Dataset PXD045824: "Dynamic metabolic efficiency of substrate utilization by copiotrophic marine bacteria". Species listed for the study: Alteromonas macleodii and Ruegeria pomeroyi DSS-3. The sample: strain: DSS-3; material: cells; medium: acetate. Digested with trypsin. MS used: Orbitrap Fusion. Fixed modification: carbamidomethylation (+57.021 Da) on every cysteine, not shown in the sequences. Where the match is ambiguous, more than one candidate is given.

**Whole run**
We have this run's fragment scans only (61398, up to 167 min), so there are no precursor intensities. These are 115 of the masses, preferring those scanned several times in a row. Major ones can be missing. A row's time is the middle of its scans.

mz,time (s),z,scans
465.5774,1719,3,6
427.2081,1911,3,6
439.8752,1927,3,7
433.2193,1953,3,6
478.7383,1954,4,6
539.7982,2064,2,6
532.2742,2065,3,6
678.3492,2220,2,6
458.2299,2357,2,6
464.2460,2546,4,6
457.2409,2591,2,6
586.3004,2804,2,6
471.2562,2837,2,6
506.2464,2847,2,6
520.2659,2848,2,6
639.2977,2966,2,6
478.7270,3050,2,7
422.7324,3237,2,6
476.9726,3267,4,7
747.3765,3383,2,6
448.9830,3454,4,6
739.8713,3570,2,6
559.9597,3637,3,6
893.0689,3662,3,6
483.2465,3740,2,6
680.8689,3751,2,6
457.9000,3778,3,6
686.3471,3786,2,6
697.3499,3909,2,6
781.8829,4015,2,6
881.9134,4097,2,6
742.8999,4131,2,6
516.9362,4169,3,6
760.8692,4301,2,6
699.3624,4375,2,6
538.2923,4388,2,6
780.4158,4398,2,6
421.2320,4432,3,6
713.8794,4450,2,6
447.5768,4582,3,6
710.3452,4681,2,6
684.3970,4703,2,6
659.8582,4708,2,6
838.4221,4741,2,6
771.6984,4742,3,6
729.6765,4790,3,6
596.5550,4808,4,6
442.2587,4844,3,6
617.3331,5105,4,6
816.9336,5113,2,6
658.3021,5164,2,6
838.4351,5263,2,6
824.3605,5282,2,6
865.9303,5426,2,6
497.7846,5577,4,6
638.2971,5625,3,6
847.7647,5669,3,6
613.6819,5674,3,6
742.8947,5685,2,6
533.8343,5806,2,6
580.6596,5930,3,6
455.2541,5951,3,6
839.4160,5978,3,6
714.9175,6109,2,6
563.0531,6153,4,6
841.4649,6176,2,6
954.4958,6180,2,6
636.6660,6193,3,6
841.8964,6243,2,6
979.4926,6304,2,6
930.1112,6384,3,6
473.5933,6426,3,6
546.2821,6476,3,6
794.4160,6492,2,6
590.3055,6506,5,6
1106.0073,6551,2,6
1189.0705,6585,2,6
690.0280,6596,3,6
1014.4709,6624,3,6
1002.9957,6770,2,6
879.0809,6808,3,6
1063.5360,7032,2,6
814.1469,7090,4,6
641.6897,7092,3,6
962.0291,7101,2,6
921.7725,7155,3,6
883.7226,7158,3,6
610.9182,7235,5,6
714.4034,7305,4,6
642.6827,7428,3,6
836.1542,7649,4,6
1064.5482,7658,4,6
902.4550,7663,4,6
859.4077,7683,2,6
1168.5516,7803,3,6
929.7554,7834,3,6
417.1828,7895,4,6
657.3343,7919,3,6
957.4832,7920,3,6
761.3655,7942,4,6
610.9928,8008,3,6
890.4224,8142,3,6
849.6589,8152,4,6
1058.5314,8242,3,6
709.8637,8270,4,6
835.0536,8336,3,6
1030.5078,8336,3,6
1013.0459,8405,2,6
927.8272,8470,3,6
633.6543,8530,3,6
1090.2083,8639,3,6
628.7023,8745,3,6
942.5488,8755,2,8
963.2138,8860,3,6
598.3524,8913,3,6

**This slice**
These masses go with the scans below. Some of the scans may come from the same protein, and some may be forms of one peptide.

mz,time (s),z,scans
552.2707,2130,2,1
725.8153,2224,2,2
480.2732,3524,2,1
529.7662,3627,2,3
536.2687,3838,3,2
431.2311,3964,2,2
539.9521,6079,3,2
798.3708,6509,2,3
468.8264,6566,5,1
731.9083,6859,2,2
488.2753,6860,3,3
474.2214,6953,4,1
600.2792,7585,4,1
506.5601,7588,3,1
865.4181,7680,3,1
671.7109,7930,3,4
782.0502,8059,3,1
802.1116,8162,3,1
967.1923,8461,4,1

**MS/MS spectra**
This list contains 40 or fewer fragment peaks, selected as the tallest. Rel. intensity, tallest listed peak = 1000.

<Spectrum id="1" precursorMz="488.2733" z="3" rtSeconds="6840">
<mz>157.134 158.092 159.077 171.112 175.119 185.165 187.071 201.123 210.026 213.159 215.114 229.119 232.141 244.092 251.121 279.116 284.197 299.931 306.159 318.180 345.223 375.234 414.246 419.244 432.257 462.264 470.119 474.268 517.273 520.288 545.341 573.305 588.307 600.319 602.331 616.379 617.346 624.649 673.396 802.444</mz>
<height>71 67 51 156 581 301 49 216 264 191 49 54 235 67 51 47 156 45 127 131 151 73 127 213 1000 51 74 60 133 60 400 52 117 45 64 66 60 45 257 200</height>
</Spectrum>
ID: IVAVFMEGALGTVR, 0.99
Protein: Protein-L-isoaspartate O-methyltransferase (pcm-1, Q5LU20)
Peak annotations:
- y1-NH3+, 158.092
- GT internal, 159.077
- VA internal, 171.112
- y1+, 175.119
- a2+, 185.165
- EG internal, 187.071
- TV internal, 201.123
- b2+, 213.159
- FM-CO internal, 251.121
- FM internal, 279.116
- b3+, 284.197
- AVF internal, 318.180
- y3+, 375.234
- y4-H2O+, 414.246
- y4+, 432.257
- y5+, 545.341
- y6+, 616.379
- y7+, 673.396
- y8+, 802.444

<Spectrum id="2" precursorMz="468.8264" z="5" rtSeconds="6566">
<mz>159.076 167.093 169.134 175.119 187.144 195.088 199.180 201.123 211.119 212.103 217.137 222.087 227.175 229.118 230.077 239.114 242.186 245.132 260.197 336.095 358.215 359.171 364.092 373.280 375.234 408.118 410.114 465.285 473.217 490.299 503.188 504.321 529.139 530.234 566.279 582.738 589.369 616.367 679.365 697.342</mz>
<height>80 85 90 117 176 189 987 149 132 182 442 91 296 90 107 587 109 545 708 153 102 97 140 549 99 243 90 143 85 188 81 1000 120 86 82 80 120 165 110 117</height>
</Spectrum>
ID: not identified

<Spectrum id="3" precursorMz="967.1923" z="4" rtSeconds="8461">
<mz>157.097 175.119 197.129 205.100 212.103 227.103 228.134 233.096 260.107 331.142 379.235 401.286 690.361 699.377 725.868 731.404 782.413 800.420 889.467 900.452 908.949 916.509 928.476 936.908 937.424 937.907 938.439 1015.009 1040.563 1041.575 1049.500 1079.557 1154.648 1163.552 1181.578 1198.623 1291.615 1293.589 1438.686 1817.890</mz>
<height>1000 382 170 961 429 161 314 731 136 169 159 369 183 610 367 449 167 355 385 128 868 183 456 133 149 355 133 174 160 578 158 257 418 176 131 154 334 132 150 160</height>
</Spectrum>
ID: unidentified

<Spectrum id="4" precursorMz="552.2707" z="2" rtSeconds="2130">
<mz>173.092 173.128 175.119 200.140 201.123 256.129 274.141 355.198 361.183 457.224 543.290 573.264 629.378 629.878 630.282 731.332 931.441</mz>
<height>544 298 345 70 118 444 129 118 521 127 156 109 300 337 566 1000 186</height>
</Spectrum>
ID: unknown

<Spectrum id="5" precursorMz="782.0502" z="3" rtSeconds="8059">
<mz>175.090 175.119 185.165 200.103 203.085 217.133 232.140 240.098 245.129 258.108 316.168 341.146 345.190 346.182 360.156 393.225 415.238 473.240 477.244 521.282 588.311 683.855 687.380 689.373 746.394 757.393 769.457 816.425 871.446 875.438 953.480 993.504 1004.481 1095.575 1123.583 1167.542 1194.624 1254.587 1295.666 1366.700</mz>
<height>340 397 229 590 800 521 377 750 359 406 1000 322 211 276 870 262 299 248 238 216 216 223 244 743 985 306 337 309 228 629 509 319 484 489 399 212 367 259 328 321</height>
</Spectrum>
ID: EQTPFDLFATAGIHEVLEGNR, 0.90
Protein: Coenzyme PQQ synthesis protein B (pqqB, Q5LTB1)
Peak annotations:
- y1+, 175.119
- b2-H2O+, 240.098
- b2+, 258.108
- b3-H2O+, 341.146
- y3+, 346.182
- PFD internal, 360.156
- PFDL internal, 473.240
- y8++, 477.244
- y5+, 588.311
- y13++, 683.855
- y6+, 687.380
- y14++, 757.393
- y7+, 816.425
- y16++, 871.446
- y8+, 953.480
- y18++, 993.504
- y10+, 1123.583
- y11+, 1194.624
- y12+, 1295.666
- y13+, 1366.700
Apparently also in the isolation window: AMLVIDMPFASYEEGPAQAFR, 3+, precursor 781.71. Ions: b2+ 203.085, b3+ 316.168, y3+ 393.225, b4+ 415.238, y4+ 521.282, y6+ 689.373, y7+ 746.394, y8+ 875.438, y9+ 1004.481, y10+ 1167.542

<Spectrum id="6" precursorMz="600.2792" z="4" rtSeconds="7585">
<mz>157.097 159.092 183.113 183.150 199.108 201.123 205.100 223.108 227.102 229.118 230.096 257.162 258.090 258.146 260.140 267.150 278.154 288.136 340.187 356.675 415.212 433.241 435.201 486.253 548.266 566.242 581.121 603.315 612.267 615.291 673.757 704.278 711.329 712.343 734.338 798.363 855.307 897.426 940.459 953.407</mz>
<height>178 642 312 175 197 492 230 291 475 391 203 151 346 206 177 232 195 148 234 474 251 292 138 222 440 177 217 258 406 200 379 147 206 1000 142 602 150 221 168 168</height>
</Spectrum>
ID: unidentified

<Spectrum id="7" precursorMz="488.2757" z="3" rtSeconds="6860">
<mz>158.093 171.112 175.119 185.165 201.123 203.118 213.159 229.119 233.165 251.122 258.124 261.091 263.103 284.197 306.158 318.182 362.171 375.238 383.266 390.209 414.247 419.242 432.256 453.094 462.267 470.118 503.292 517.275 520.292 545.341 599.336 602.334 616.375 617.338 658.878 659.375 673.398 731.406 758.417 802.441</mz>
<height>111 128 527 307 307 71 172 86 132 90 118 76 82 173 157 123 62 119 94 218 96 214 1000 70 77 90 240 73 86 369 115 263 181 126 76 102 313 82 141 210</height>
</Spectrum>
Same precursor as scan 1 and at about the same time. Recurring here: scan 1's b3+, y1+, y3+, y4+, y5+, y6+, y7+ and y8+.
ID: IVAVFMEGALGTVR, 0.99
Protein: Protein-L-isoaspartate O-methyltransferase (pcm-1, Q5LU20)
Peak annotations:
- y1-NH3+, 158.093
- VA internal, 171.112
- y1+, 175.119
- a2+, 185.165
- TV internal, 201.123
- b2+, 213.159
- ME internal, 261.091
- b3+, 284.197
- AVF internal, 318.182
- y3+, 375.238
- b4+, 383.266
- y4-H2O+, 414.247
- y4+, 432.256
- y5+, 545.341
- y6+, 616.375
- y7+, 673.398
- y8+, 802.441

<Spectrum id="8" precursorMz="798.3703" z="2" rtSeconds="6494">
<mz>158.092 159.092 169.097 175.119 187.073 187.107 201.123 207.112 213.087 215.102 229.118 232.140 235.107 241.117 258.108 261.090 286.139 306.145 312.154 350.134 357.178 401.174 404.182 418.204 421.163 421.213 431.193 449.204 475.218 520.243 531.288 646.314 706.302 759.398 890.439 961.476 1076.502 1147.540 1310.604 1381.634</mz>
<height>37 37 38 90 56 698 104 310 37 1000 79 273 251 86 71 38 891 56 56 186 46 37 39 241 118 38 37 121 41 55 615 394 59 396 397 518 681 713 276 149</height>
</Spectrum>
ID: DVAYADAMIDLGEGR, 0.99
Protein: Protein-L-isoaspartate O-methyltransferase (pcm-1, Q5LU20)
Peak annotations:
- y1-NH3+, 158.092
- y1+, 175.119
- AD internal, 187.073
- a2+, 187.107
- ID-CO internal, 201.123
- AY-CO internal, 207.112
- b2+, 215.102
- ID internal, 229.118
- y2+, 232.140
- AY internal, 235.107
- ADA internal, 258.108
- b3+, 286.139
- AYA internal, 306.145
- YAD internal, 350.134
- LGEG internal, 357.178
- y4-NH3+, 401.174
- y4+, 418.204
- b4-H2O+, 431.193
- b4+, 449.204
- b5+, 520.243
- y5+, 531.288
- y6+, 646.314
- b7+, 706.302
- y7+, 759.398
- y8+, 890.439
- y9+, 961.476
- y10+, 1076.502
- y11+, 1147.540
- y12+, 1310.604
- y13+, 1381.634

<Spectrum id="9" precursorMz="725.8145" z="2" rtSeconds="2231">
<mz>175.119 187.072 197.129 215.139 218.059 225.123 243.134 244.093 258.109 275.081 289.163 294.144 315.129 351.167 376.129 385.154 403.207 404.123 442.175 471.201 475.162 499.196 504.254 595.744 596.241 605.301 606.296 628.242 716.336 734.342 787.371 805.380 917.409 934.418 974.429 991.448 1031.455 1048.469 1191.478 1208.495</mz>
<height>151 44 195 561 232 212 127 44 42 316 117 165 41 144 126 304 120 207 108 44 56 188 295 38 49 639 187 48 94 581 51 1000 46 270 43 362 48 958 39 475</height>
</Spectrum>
ID: ELCGGEAETTNNR, 0.99
Protein: Ribonuclease H (rnhA, Q5LNJ2)
Peak annotations:
- y1+, 175.119
- GE internal, 187.072
- a2+, 215.139
- CG internal, 218.059
- b2-H2O+, 225.123
- b2+, 243.134
- GGE internal, 244.093
- GEA internal, 258.109
- CGG internal, 275.081
- y2+, 289.163
- GGEA internal, 315.129
- b3-H2O+, 385.154
- y3+, 403.207
- CGGE internal, 404.123
- b4-H2O+, 442.175
- b5-H2O+, 499.196
- y4+, 504.254
- y11-H2O++, 595.744
- y11-NH3++, 596.241
- y5+, 605.301
- b6-H2O+, 628.242
- y6-H2O+, 716.336
- y6+, 734.342
- y7-H2O+, 787.371
- y7+, 805.380
- y8-NH3+, 917.409
- y8+, 934.418
- y9-NH3+, 974.429
- y9+, 991.448
- y10+, 1048.469
- y11-NH3+, 1191.478
- y11+, 1208.495

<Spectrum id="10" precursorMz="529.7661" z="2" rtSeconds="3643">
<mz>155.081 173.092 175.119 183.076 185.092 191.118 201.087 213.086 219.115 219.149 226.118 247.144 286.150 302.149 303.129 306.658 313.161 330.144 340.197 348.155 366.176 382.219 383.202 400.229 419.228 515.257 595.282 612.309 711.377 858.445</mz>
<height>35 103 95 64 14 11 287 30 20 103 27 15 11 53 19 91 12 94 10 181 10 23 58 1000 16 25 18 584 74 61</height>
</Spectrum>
ID: EAFVPDPQR, 0.99
Protein: Protein-L-isoaspartate O-methyltransferase (pcm-1, Q5LU20)
Peak annotations:
- a2+, 173.092
- y1+, 175.119
- b2-H2O+, 183.076
- PD-CO internal, 185.092
- b2+, 201.087
- PD internal, 213.086
- FV-CO internal, 219.149
- PQ internal, 226.118
- FV internal, 247.144
- y2-NH3+, 286.150
- y5++, 306.658
- b3-H2O+, 330.144
- b3+, 348.155
- y3-H2O+, 382.219
- y3-NH3+, 383.202
- y3+, 400.229
- y4+, 515.257
- y5-NH3+, 595.282
- y5+, 612.309
- y6+, 711.377
- y7+, 858.445

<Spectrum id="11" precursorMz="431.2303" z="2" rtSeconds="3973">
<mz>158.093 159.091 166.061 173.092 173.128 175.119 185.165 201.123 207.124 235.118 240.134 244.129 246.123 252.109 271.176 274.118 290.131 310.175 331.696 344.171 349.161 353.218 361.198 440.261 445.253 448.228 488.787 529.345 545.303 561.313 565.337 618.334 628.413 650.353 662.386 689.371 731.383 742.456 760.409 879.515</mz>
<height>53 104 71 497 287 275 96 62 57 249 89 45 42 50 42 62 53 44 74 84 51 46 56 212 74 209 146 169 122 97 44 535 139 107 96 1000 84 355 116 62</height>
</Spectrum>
ID: TAAGLSWR, 0.99
Protein: Protein-L-isoaspartate O-methyltransferase (pcm-1, Q5LU20)
Peak annotations:
- y1-NH3+, 158.093
- imm(W), 159.091
- b2+, 173.092
- LS-CO internal, 173.128
- y1+, 175.119
- LS internal, 201.123
- b3+, 244.129
- SW-CO internal, 246.123
- SW internal, 274.118
- y2-NH3+, 344.171
- y2+, 361.198
- y3+, 448.228
- y4+, 561.313
- y5+, 618.334
- y6+, 689.371
- y7+, 760.409

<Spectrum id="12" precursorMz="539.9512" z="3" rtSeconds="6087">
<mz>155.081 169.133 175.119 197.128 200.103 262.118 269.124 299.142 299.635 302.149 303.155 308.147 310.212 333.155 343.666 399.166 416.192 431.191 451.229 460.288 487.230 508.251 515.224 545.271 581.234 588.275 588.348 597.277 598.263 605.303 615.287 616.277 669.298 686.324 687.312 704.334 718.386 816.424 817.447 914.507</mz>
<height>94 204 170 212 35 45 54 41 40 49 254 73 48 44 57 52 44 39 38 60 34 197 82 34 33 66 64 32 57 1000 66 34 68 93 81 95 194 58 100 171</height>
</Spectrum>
ID: QAFNATAPVLPGFER, 0.99
Protein: Protein-L-isoaspartate O-methyltransferase (pcm-1, Q5LU20)
Peak annotations:
- PG internal, 155.081
- PV-CO internal, 169.133
- y1+, 175.119
- PV internal, 197.128
- b2+, 200.103
- FN internal, 262.118
- PGF internal, 302.149
- y5++, 303.155
- PVL internal, 310.212
- AFN internal, 333.155
- PGFE internal, 431.191
- y3+, 451.229
- y4+, 508.251
- b5-NH3+, 515.224
- y5-NH3+, 588.275
- y5+, 605.303
- b6-H2O+, 615.287
- b6-NH3+, 616.277
- b7-H2O+, 686.324
- b7-NH3+, 687.312
- b7+, 704.334
- y6+, 718.386
- y7+, 817.447
- y8+, 914.507

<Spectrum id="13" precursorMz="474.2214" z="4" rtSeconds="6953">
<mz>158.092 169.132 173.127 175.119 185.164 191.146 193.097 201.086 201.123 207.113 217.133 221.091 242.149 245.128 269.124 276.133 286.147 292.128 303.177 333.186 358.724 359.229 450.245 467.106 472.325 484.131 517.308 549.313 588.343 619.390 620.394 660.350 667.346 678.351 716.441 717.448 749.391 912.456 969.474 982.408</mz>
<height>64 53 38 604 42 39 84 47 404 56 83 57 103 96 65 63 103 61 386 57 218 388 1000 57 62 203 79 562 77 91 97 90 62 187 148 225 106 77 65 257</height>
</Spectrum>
ID: unassigned

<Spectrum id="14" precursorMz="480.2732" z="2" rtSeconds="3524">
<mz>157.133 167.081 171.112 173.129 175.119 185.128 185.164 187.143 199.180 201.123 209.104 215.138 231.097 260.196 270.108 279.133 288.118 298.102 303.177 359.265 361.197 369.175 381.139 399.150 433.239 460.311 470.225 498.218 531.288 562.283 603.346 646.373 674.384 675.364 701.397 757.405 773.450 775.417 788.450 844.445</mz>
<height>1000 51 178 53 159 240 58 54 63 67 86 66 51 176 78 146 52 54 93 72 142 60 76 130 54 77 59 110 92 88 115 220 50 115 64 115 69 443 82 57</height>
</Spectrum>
ID: AIEGETVLK, 0.99
Protein: Ribonuclease H (rnhA, Q5LNJ2)
Peak annotations:
- a2+, 157.133
- TV-CO internal, 173.129
- b2+, 185.128
- TV internal, 201.123
- ET internal, 231.097
- y2+, 260.196
- GET-H2O internal, 270.108
- GET internal, 288.118
- y3+, 359.265
- y4+, 460.311
- y6+, 646.373
- y7-H2O+, 757.405
- y7+, 775.417

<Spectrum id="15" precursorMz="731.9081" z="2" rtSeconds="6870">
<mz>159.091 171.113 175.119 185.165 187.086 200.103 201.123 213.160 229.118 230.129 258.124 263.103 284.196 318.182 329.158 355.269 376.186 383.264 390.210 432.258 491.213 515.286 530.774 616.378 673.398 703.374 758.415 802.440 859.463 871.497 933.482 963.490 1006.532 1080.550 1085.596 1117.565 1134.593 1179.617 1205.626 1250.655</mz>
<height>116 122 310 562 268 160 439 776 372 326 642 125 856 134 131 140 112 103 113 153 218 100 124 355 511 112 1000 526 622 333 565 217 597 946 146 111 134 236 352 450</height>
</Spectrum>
The same neutral mass as scan 1, at another charge and at about the same time. Recurring here: that scan's b2+, b3+, y1+, y4+, y6+, y7+ and y8+.
ID: IVAVFMEGALGTVR, 0.99
Protein: Protein-L-isoaspartate O-methyltransferase (pcm-1, Q5LU20)
Peak annotations:
- VA internal, 171.113
- y1+, 175.119
- a2+, 185.165
- TV internal, 201.123
- b2+, 213.160
- b3+, 284.196
- AVF internal, 318.182
- a4+, 355.269
- b4+, 383.264
- y4+, 432.258
- y6+, 616.378
- y7+, 673.398
- y8+, 802.440
- y9+, 933.482
- y10+, 1080.550
- y11+, 1179.617
- y12+, 1250.655
Apparently also in the isolation window: DLFDVLPAQSISR, 2+, precursor 730.89. Ions: b2+ 229.118, b3+ 376.186, b4+ 491.213, y7+ 758.415, y8+ 871.497, y10+ 1085.596

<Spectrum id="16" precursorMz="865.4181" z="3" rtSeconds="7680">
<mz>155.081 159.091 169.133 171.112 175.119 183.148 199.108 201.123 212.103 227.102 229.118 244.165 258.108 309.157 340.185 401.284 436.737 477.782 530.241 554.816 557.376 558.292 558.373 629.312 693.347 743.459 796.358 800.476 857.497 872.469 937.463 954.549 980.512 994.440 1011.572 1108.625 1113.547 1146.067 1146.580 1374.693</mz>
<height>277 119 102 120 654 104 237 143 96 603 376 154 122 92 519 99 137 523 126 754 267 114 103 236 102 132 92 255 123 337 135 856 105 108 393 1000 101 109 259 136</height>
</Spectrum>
ID: PELFAYTDGACSGNPGPGGWGVLLR at M+3, 0.95
Protein: Ribonuclease H (rnhA, Q5LNJ2)
Peak annotations:
- PG internal, 155.081
- imm(W), 159.091
- y1+, 175.119
- a2+, 199.108
- NP internal, 212.103
- b2+, 227.102
- PGPG internal, 309.157
- b3+, 340.185
- y3+, 401.284
- y9++, 477.782
- y11++, 554.816
- y5+, 557.376
- b5+, 558.292
- y6+, 743.459
- y7+, 800.476
- y8+, 857.497
- y9+, 954.549
- b9+, 994.440
- y10+, 1011.572
- y11+, 1108.625

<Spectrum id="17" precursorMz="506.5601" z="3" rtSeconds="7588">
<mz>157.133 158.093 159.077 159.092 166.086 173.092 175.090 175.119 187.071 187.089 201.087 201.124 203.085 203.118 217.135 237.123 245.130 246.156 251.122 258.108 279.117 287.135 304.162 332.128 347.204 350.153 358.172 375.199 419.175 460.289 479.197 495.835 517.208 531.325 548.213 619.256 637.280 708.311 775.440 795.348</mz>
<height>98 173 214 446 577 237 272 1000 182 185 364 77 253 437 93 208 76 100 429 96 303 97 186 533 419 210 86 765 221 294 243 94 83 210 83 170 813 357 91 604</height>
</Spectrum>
ID: FMAEMLSAMMAER, 0.99
Protein: Uncharacterized protein (SPO1739, Q5LSM8)
Peak annotations:
- y1-NH3+, 158.093
- SA internal, 159.077
- AE-CO internal, 173.092
- MA-CO internal, 175.090
- y1+, 175.119
- AE internal, 201.087
- LS internal, 201.124
- MA internal, 203.085
- ML-CO internal, 217.135
- ML internal, 245.130
- a2+, 251.122
- b2+, 279.117
- y2-NH3+, 287.135
- y2+, 304.162
- MAE internal, 332.128
- b3+, 350.153
- y3-NH3+, 358.172
- y3+, 375.199
- b4+, 479.197
- y5+, 637.280
- y6+, 708.311
- y7+, 795.348

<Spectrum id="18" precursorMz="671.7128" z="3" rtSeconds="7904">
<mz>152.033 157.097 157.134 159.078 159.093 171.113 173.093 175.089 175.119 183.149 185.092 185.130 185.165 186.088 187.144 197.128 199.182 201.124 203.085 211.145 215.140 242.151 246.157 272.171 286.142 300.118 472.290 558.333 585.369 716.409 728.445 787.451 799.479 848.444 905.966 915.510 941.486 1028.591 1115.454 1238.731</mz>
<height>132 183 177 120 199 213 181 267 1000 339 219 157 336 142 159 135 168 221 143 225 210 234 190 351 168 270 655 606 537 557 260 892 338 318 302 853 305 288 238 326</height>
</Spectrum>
ID: PSDVTKFPIIQAMLTVPR, 0.99
Protein: Protein-L-isoaspartate O-methyltransferase (pcm-1, Q5LU20)
Peak annotations:
- a2+, 157.097
- AM-CO internal, 175.089
- y1+, 175.119
- PI-CO internal, 183.149
- b2+, 185.092
- LT-CO internal, 187.144
- VP internal, 197.128
- VT internal, 201.124
- AM internal, 203.085
- PI internal, 211.145
- LT internal, 215.140
- IQ internal, 242.151
- y2+, 272.171
- b3+, 300.118
- y4+, 472.290
- y5+, 585.369
- y6+, 716.409
- y7+, 787.451
- y8+, 915.510
- y9+, 1028.591
- y11+, 1238.731

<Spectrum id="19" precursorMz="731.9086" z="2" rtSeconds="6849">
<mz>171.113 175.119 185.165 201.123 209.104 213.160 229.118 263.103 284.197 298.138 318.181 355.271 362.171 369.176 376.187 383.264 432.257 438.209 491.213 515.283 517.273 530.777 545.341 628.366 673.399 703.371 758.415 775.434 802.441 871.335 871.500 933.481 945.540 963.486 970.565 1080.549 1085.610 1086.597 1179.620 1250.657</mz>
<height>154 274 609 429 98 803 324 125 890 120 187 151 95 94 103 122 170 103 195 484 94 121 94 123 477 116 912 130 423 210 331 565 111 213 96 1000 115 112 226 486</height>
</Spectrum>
The same precursor as scan 15 and at about the same time. The peaks in common include scan 15's y1+, y4+, y7+, y8+, y9+, y10+, y11+ and y12+.
ID: IVAVFMEGALGTVR, 0.99
Protein: Protein-L-isoaspartate O-methyltransferase (pcm-1, Q5LU20)
Peak annotations:
- VA internal, 171.113
- y1+, 175.119
- a2+, 185.165
- TV internal, 201.123
- b2+, 213.160
- b3+, 284.197
- AVF internal, 318.181
- a4+, 355.271
- b4+, 383.264
- y4+, 432.257
- y5+, 545.341
- y7+, 673.399
- y8+, 802.441
- y9+, 933.481
- y10+, 1080.549
- y11+, 1179.620
- y12+, 1250.657
Apparently also in the isolation window: HASAATGCDMTFGLFLPAEAK, 3+, precursor 732.34. Ions: b2+ 209.104, b5+ 438.209, y5+ 515.283, y6+ 628.366, y7+ 775.434, b9+ 871.335, y9+ 945.540

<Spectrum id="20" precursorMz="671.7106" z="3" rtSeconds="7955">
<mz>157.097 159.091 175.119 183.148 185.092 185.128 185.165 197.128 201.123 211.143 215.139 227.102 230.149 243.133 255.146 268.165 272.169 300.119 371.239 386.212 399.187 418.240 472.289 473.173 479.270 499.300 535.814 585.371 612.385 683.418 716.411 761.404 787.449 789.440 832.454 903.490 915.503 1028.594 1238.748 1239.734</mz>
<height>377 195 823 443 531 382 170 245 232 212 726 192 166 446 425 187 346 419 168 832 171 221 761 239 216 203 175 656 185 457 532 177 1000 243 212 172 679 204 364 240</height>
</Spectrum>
Same precursor as scan 18. The peaks in common include that scan's y1+, y2+, y4+, y5+, y6+, y7+, y8+ and y9+.
ID: PSDVTKFPIIQAMLTVPR, 0.99
Protein: Protein-L-isoaspartate O-methyltransferase (pcm-1, Q5LU20)
Peak annotations:
- a2+, 157.097
- y1+, 175.119
- PI-CO internal, 183.148
- b2+, 185.092
- VP internal, 197.128
- VT internal, 201.123
- PI internal, 211.143
- LT internal, 215.139
- TK internal, 230.149
- y2-NH3+, 255.146
- y2+, 272.169
- b3+, 300.119
- y3+, 371.239
- b4+, 399.187
- y4+, 472.289
- y5+, 585.371
- y6+, 716.411
- y7+, 787.449
- y8+, 915.503
- y9+, 1028.594

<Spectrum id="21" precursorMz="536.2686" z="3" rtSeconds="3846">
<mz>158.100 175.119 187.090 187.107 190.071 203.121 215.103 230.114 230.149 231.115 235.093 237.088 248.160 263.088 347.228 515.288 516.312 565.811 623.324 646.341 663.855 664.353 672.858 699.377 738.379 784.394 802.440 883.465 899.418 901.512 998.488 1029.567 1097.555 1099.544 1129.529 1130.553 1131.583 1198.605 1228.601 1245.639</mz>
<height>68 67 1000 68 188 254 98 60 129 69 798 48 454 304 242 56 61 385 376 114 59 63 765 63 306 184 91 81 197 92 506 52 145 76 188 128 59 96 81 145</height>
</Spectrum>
ID: MMVDTQVRPSDVTK, 0.99
Protein: Protein-L-isoaspartate O-methyltransferase (pcm-1, Q5LU20)
Peak annotations:
- VD-CO internal, 187.107
- MV-CO internal, 203.121
- VD internal, 215.103
- TQ internal, 230.114
- y2-H2O+, 230.149
- MV internal, 231.115
- a2+, 235.093
- y2+, 248.160
- b2+, 263.088
- y3+, 347.228
- y9++, 515.288
- y10++, 565.811
- y11++, 623.324
- y6+, 646.341
- y12-H2O++, 663.855
- y12-H2O++ isotope, 664.353
- y12++, 672.858
- y13++, 738.379
- y7+, 802.440
- y8+, 901.512
- y9+, 1029.567
- y11+, 1245.639

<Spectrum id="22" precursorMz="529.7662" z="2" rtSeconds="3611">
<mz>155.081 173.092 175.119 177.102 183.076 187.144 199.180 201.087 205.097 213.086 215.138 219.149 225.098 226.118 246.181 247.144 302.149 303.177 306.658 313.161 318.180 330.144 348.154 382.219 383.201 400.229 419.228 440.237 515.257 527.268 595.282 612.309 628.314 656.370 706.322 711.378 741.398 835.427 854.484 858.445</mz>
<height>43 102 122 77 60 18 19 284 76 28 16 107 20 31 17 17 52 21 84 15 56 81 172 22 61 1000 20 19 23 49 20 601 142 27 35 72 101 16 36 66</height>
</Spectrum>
Same precursor as scan 10. The peaks in common include that scan's b3+, y1+, y3+, y4+, y5+, y5++, y6+ and y7+.
ID: EAFVPDPQR, 0.99
Protein: Protein-L-isoaspartate O-methyltransferase (pcm-1, Q5LU20)
Peak annotations:
- a2+, 173.092
- y1+, 175.119
- b2-H2O+, 183.076
- b2+, 201.087
- PD internal, 213.086
- FV-CO internal, 219.149
- PQ internal, 226.118
- FV internal, 247.144
- y2+, 303.177
- y5++, 306.658
- AFV internal, 318.180
- b3-H2O+, 330.144
- b3+, 348.154
- y3-H2O+, 382.219
- y3-NH3+, 383.201
- y3+, 400.229
- y4+, 515.257
- y5-NH3+, 595.282
- y5+, 612.309
- y6+, 711.378
- y7+, 858.445

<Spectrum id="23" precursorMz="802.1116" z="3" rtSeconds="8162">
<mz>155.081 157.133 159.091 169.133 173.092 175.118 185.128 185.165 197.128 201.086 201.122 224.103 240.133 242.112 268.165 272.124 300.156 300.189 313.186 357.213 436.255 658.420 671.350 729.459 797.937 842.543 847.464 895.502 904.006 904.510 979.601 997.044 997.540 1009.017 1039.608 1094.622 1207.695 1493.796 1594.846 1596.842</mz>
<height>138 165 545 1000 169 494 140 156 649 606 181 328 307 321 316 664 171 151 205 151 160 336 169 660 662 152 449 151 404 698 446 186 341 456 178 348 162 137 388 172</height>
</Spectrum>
ID: GSPVASVLVTNGDIDHIAGLLSLR, 0.99
Protein: Coenzyme PQQ synthesis protein B (pqqB, Q5LTB1)
Peak annotations:
- IA-CO internal, 157.133
- PV-CO internal, 169.133
- y1+, 175.118
- IA internal, 185.128
- PV internal, 197.128
- VT internal, 201.122
- b3-H2O+, 224.103
- b3+, 242.112
- PVA internal, 268.165
- SVL internal, 300.189
- VASV internal, 357.213
- y6+, 658.420
- y7+, 729.459
- y15++, 797.937
- y8+, 842.543
- y16++, 847.464
- y17-NH3++, 895.502
- y17++, 904.006
- y17++ isotope, 904.510
- y9+, 979.601
- y19++, 997.044
- y19++ isotope, 997.540
- y10+, 1094.622
- y11+, 1207.695
- y14+, 1493.796
- y15+, 1594.846

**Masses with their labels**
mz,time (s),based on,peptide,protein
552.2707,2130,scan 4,unassigned,-
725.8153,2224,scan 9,ELCGGEAETTNNR,rnhA
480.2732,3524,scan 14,AIEGETVLK,rnhA
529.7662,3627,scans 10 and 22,EAFVPDPQR,pcm-1
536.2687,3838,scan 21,MMVDTQVRPSDVTK,pcm-1
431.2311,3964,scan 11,TAAGLSWR,pcm-1
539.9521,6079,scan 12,QAFNATAPVLPGFER,pcm-1
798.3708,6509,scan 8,DVAYADAMIDLGEGR,pcm-1
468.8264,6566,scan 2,unassigned,-
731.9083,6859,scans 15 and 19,IVAVFMEGALGTVR,pcm-1
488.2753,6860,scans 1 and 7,IVAVFMEGALGTVR,pcm-1
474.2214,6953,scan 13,unassigned,-
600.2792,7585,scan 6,unassigned,-
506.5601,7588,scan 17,FMAEMLSAMMAER,Uncharacterized protein (Q5LSM8)
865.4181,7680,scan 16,PELFAYTDGACSGNPGPGGWGVLLR at M+3,rnhA
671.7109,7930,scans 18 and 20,PSDVTKFPIIQAMLTVPR,pcm-1
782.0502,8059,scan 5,EQTPFDLFATAGIHEVLEGNR,pqqB
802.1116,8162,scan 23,GSPVASVLVTNGDIDHIAGLLSLR,pqqB
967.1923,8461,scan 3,unassigned,-

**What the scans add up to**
- Scans 1, 7, 8, 10, 11, 12, 15, 18, 19, 20, 21 and 22: 7 peptides of Protein-L-isoaspartate O-methyltransferase (pcm-1, Q5LU20). These scans cover residues 10-59, 171-184 and 189-211 of its 217 residues.
- Scans 5 and 23: 2 peptides of Coenzyme PQQ synthesis protein B (pqqB, Q5LTB1). These scans cover residues 75-119 of its 295 residues.
- Scans 9, 14 and 16: 3 peptides of Ribonuclease H (rnhA, Q5LNJ2). These scans cover residues 2-35 and 38-50 of its 155 residues.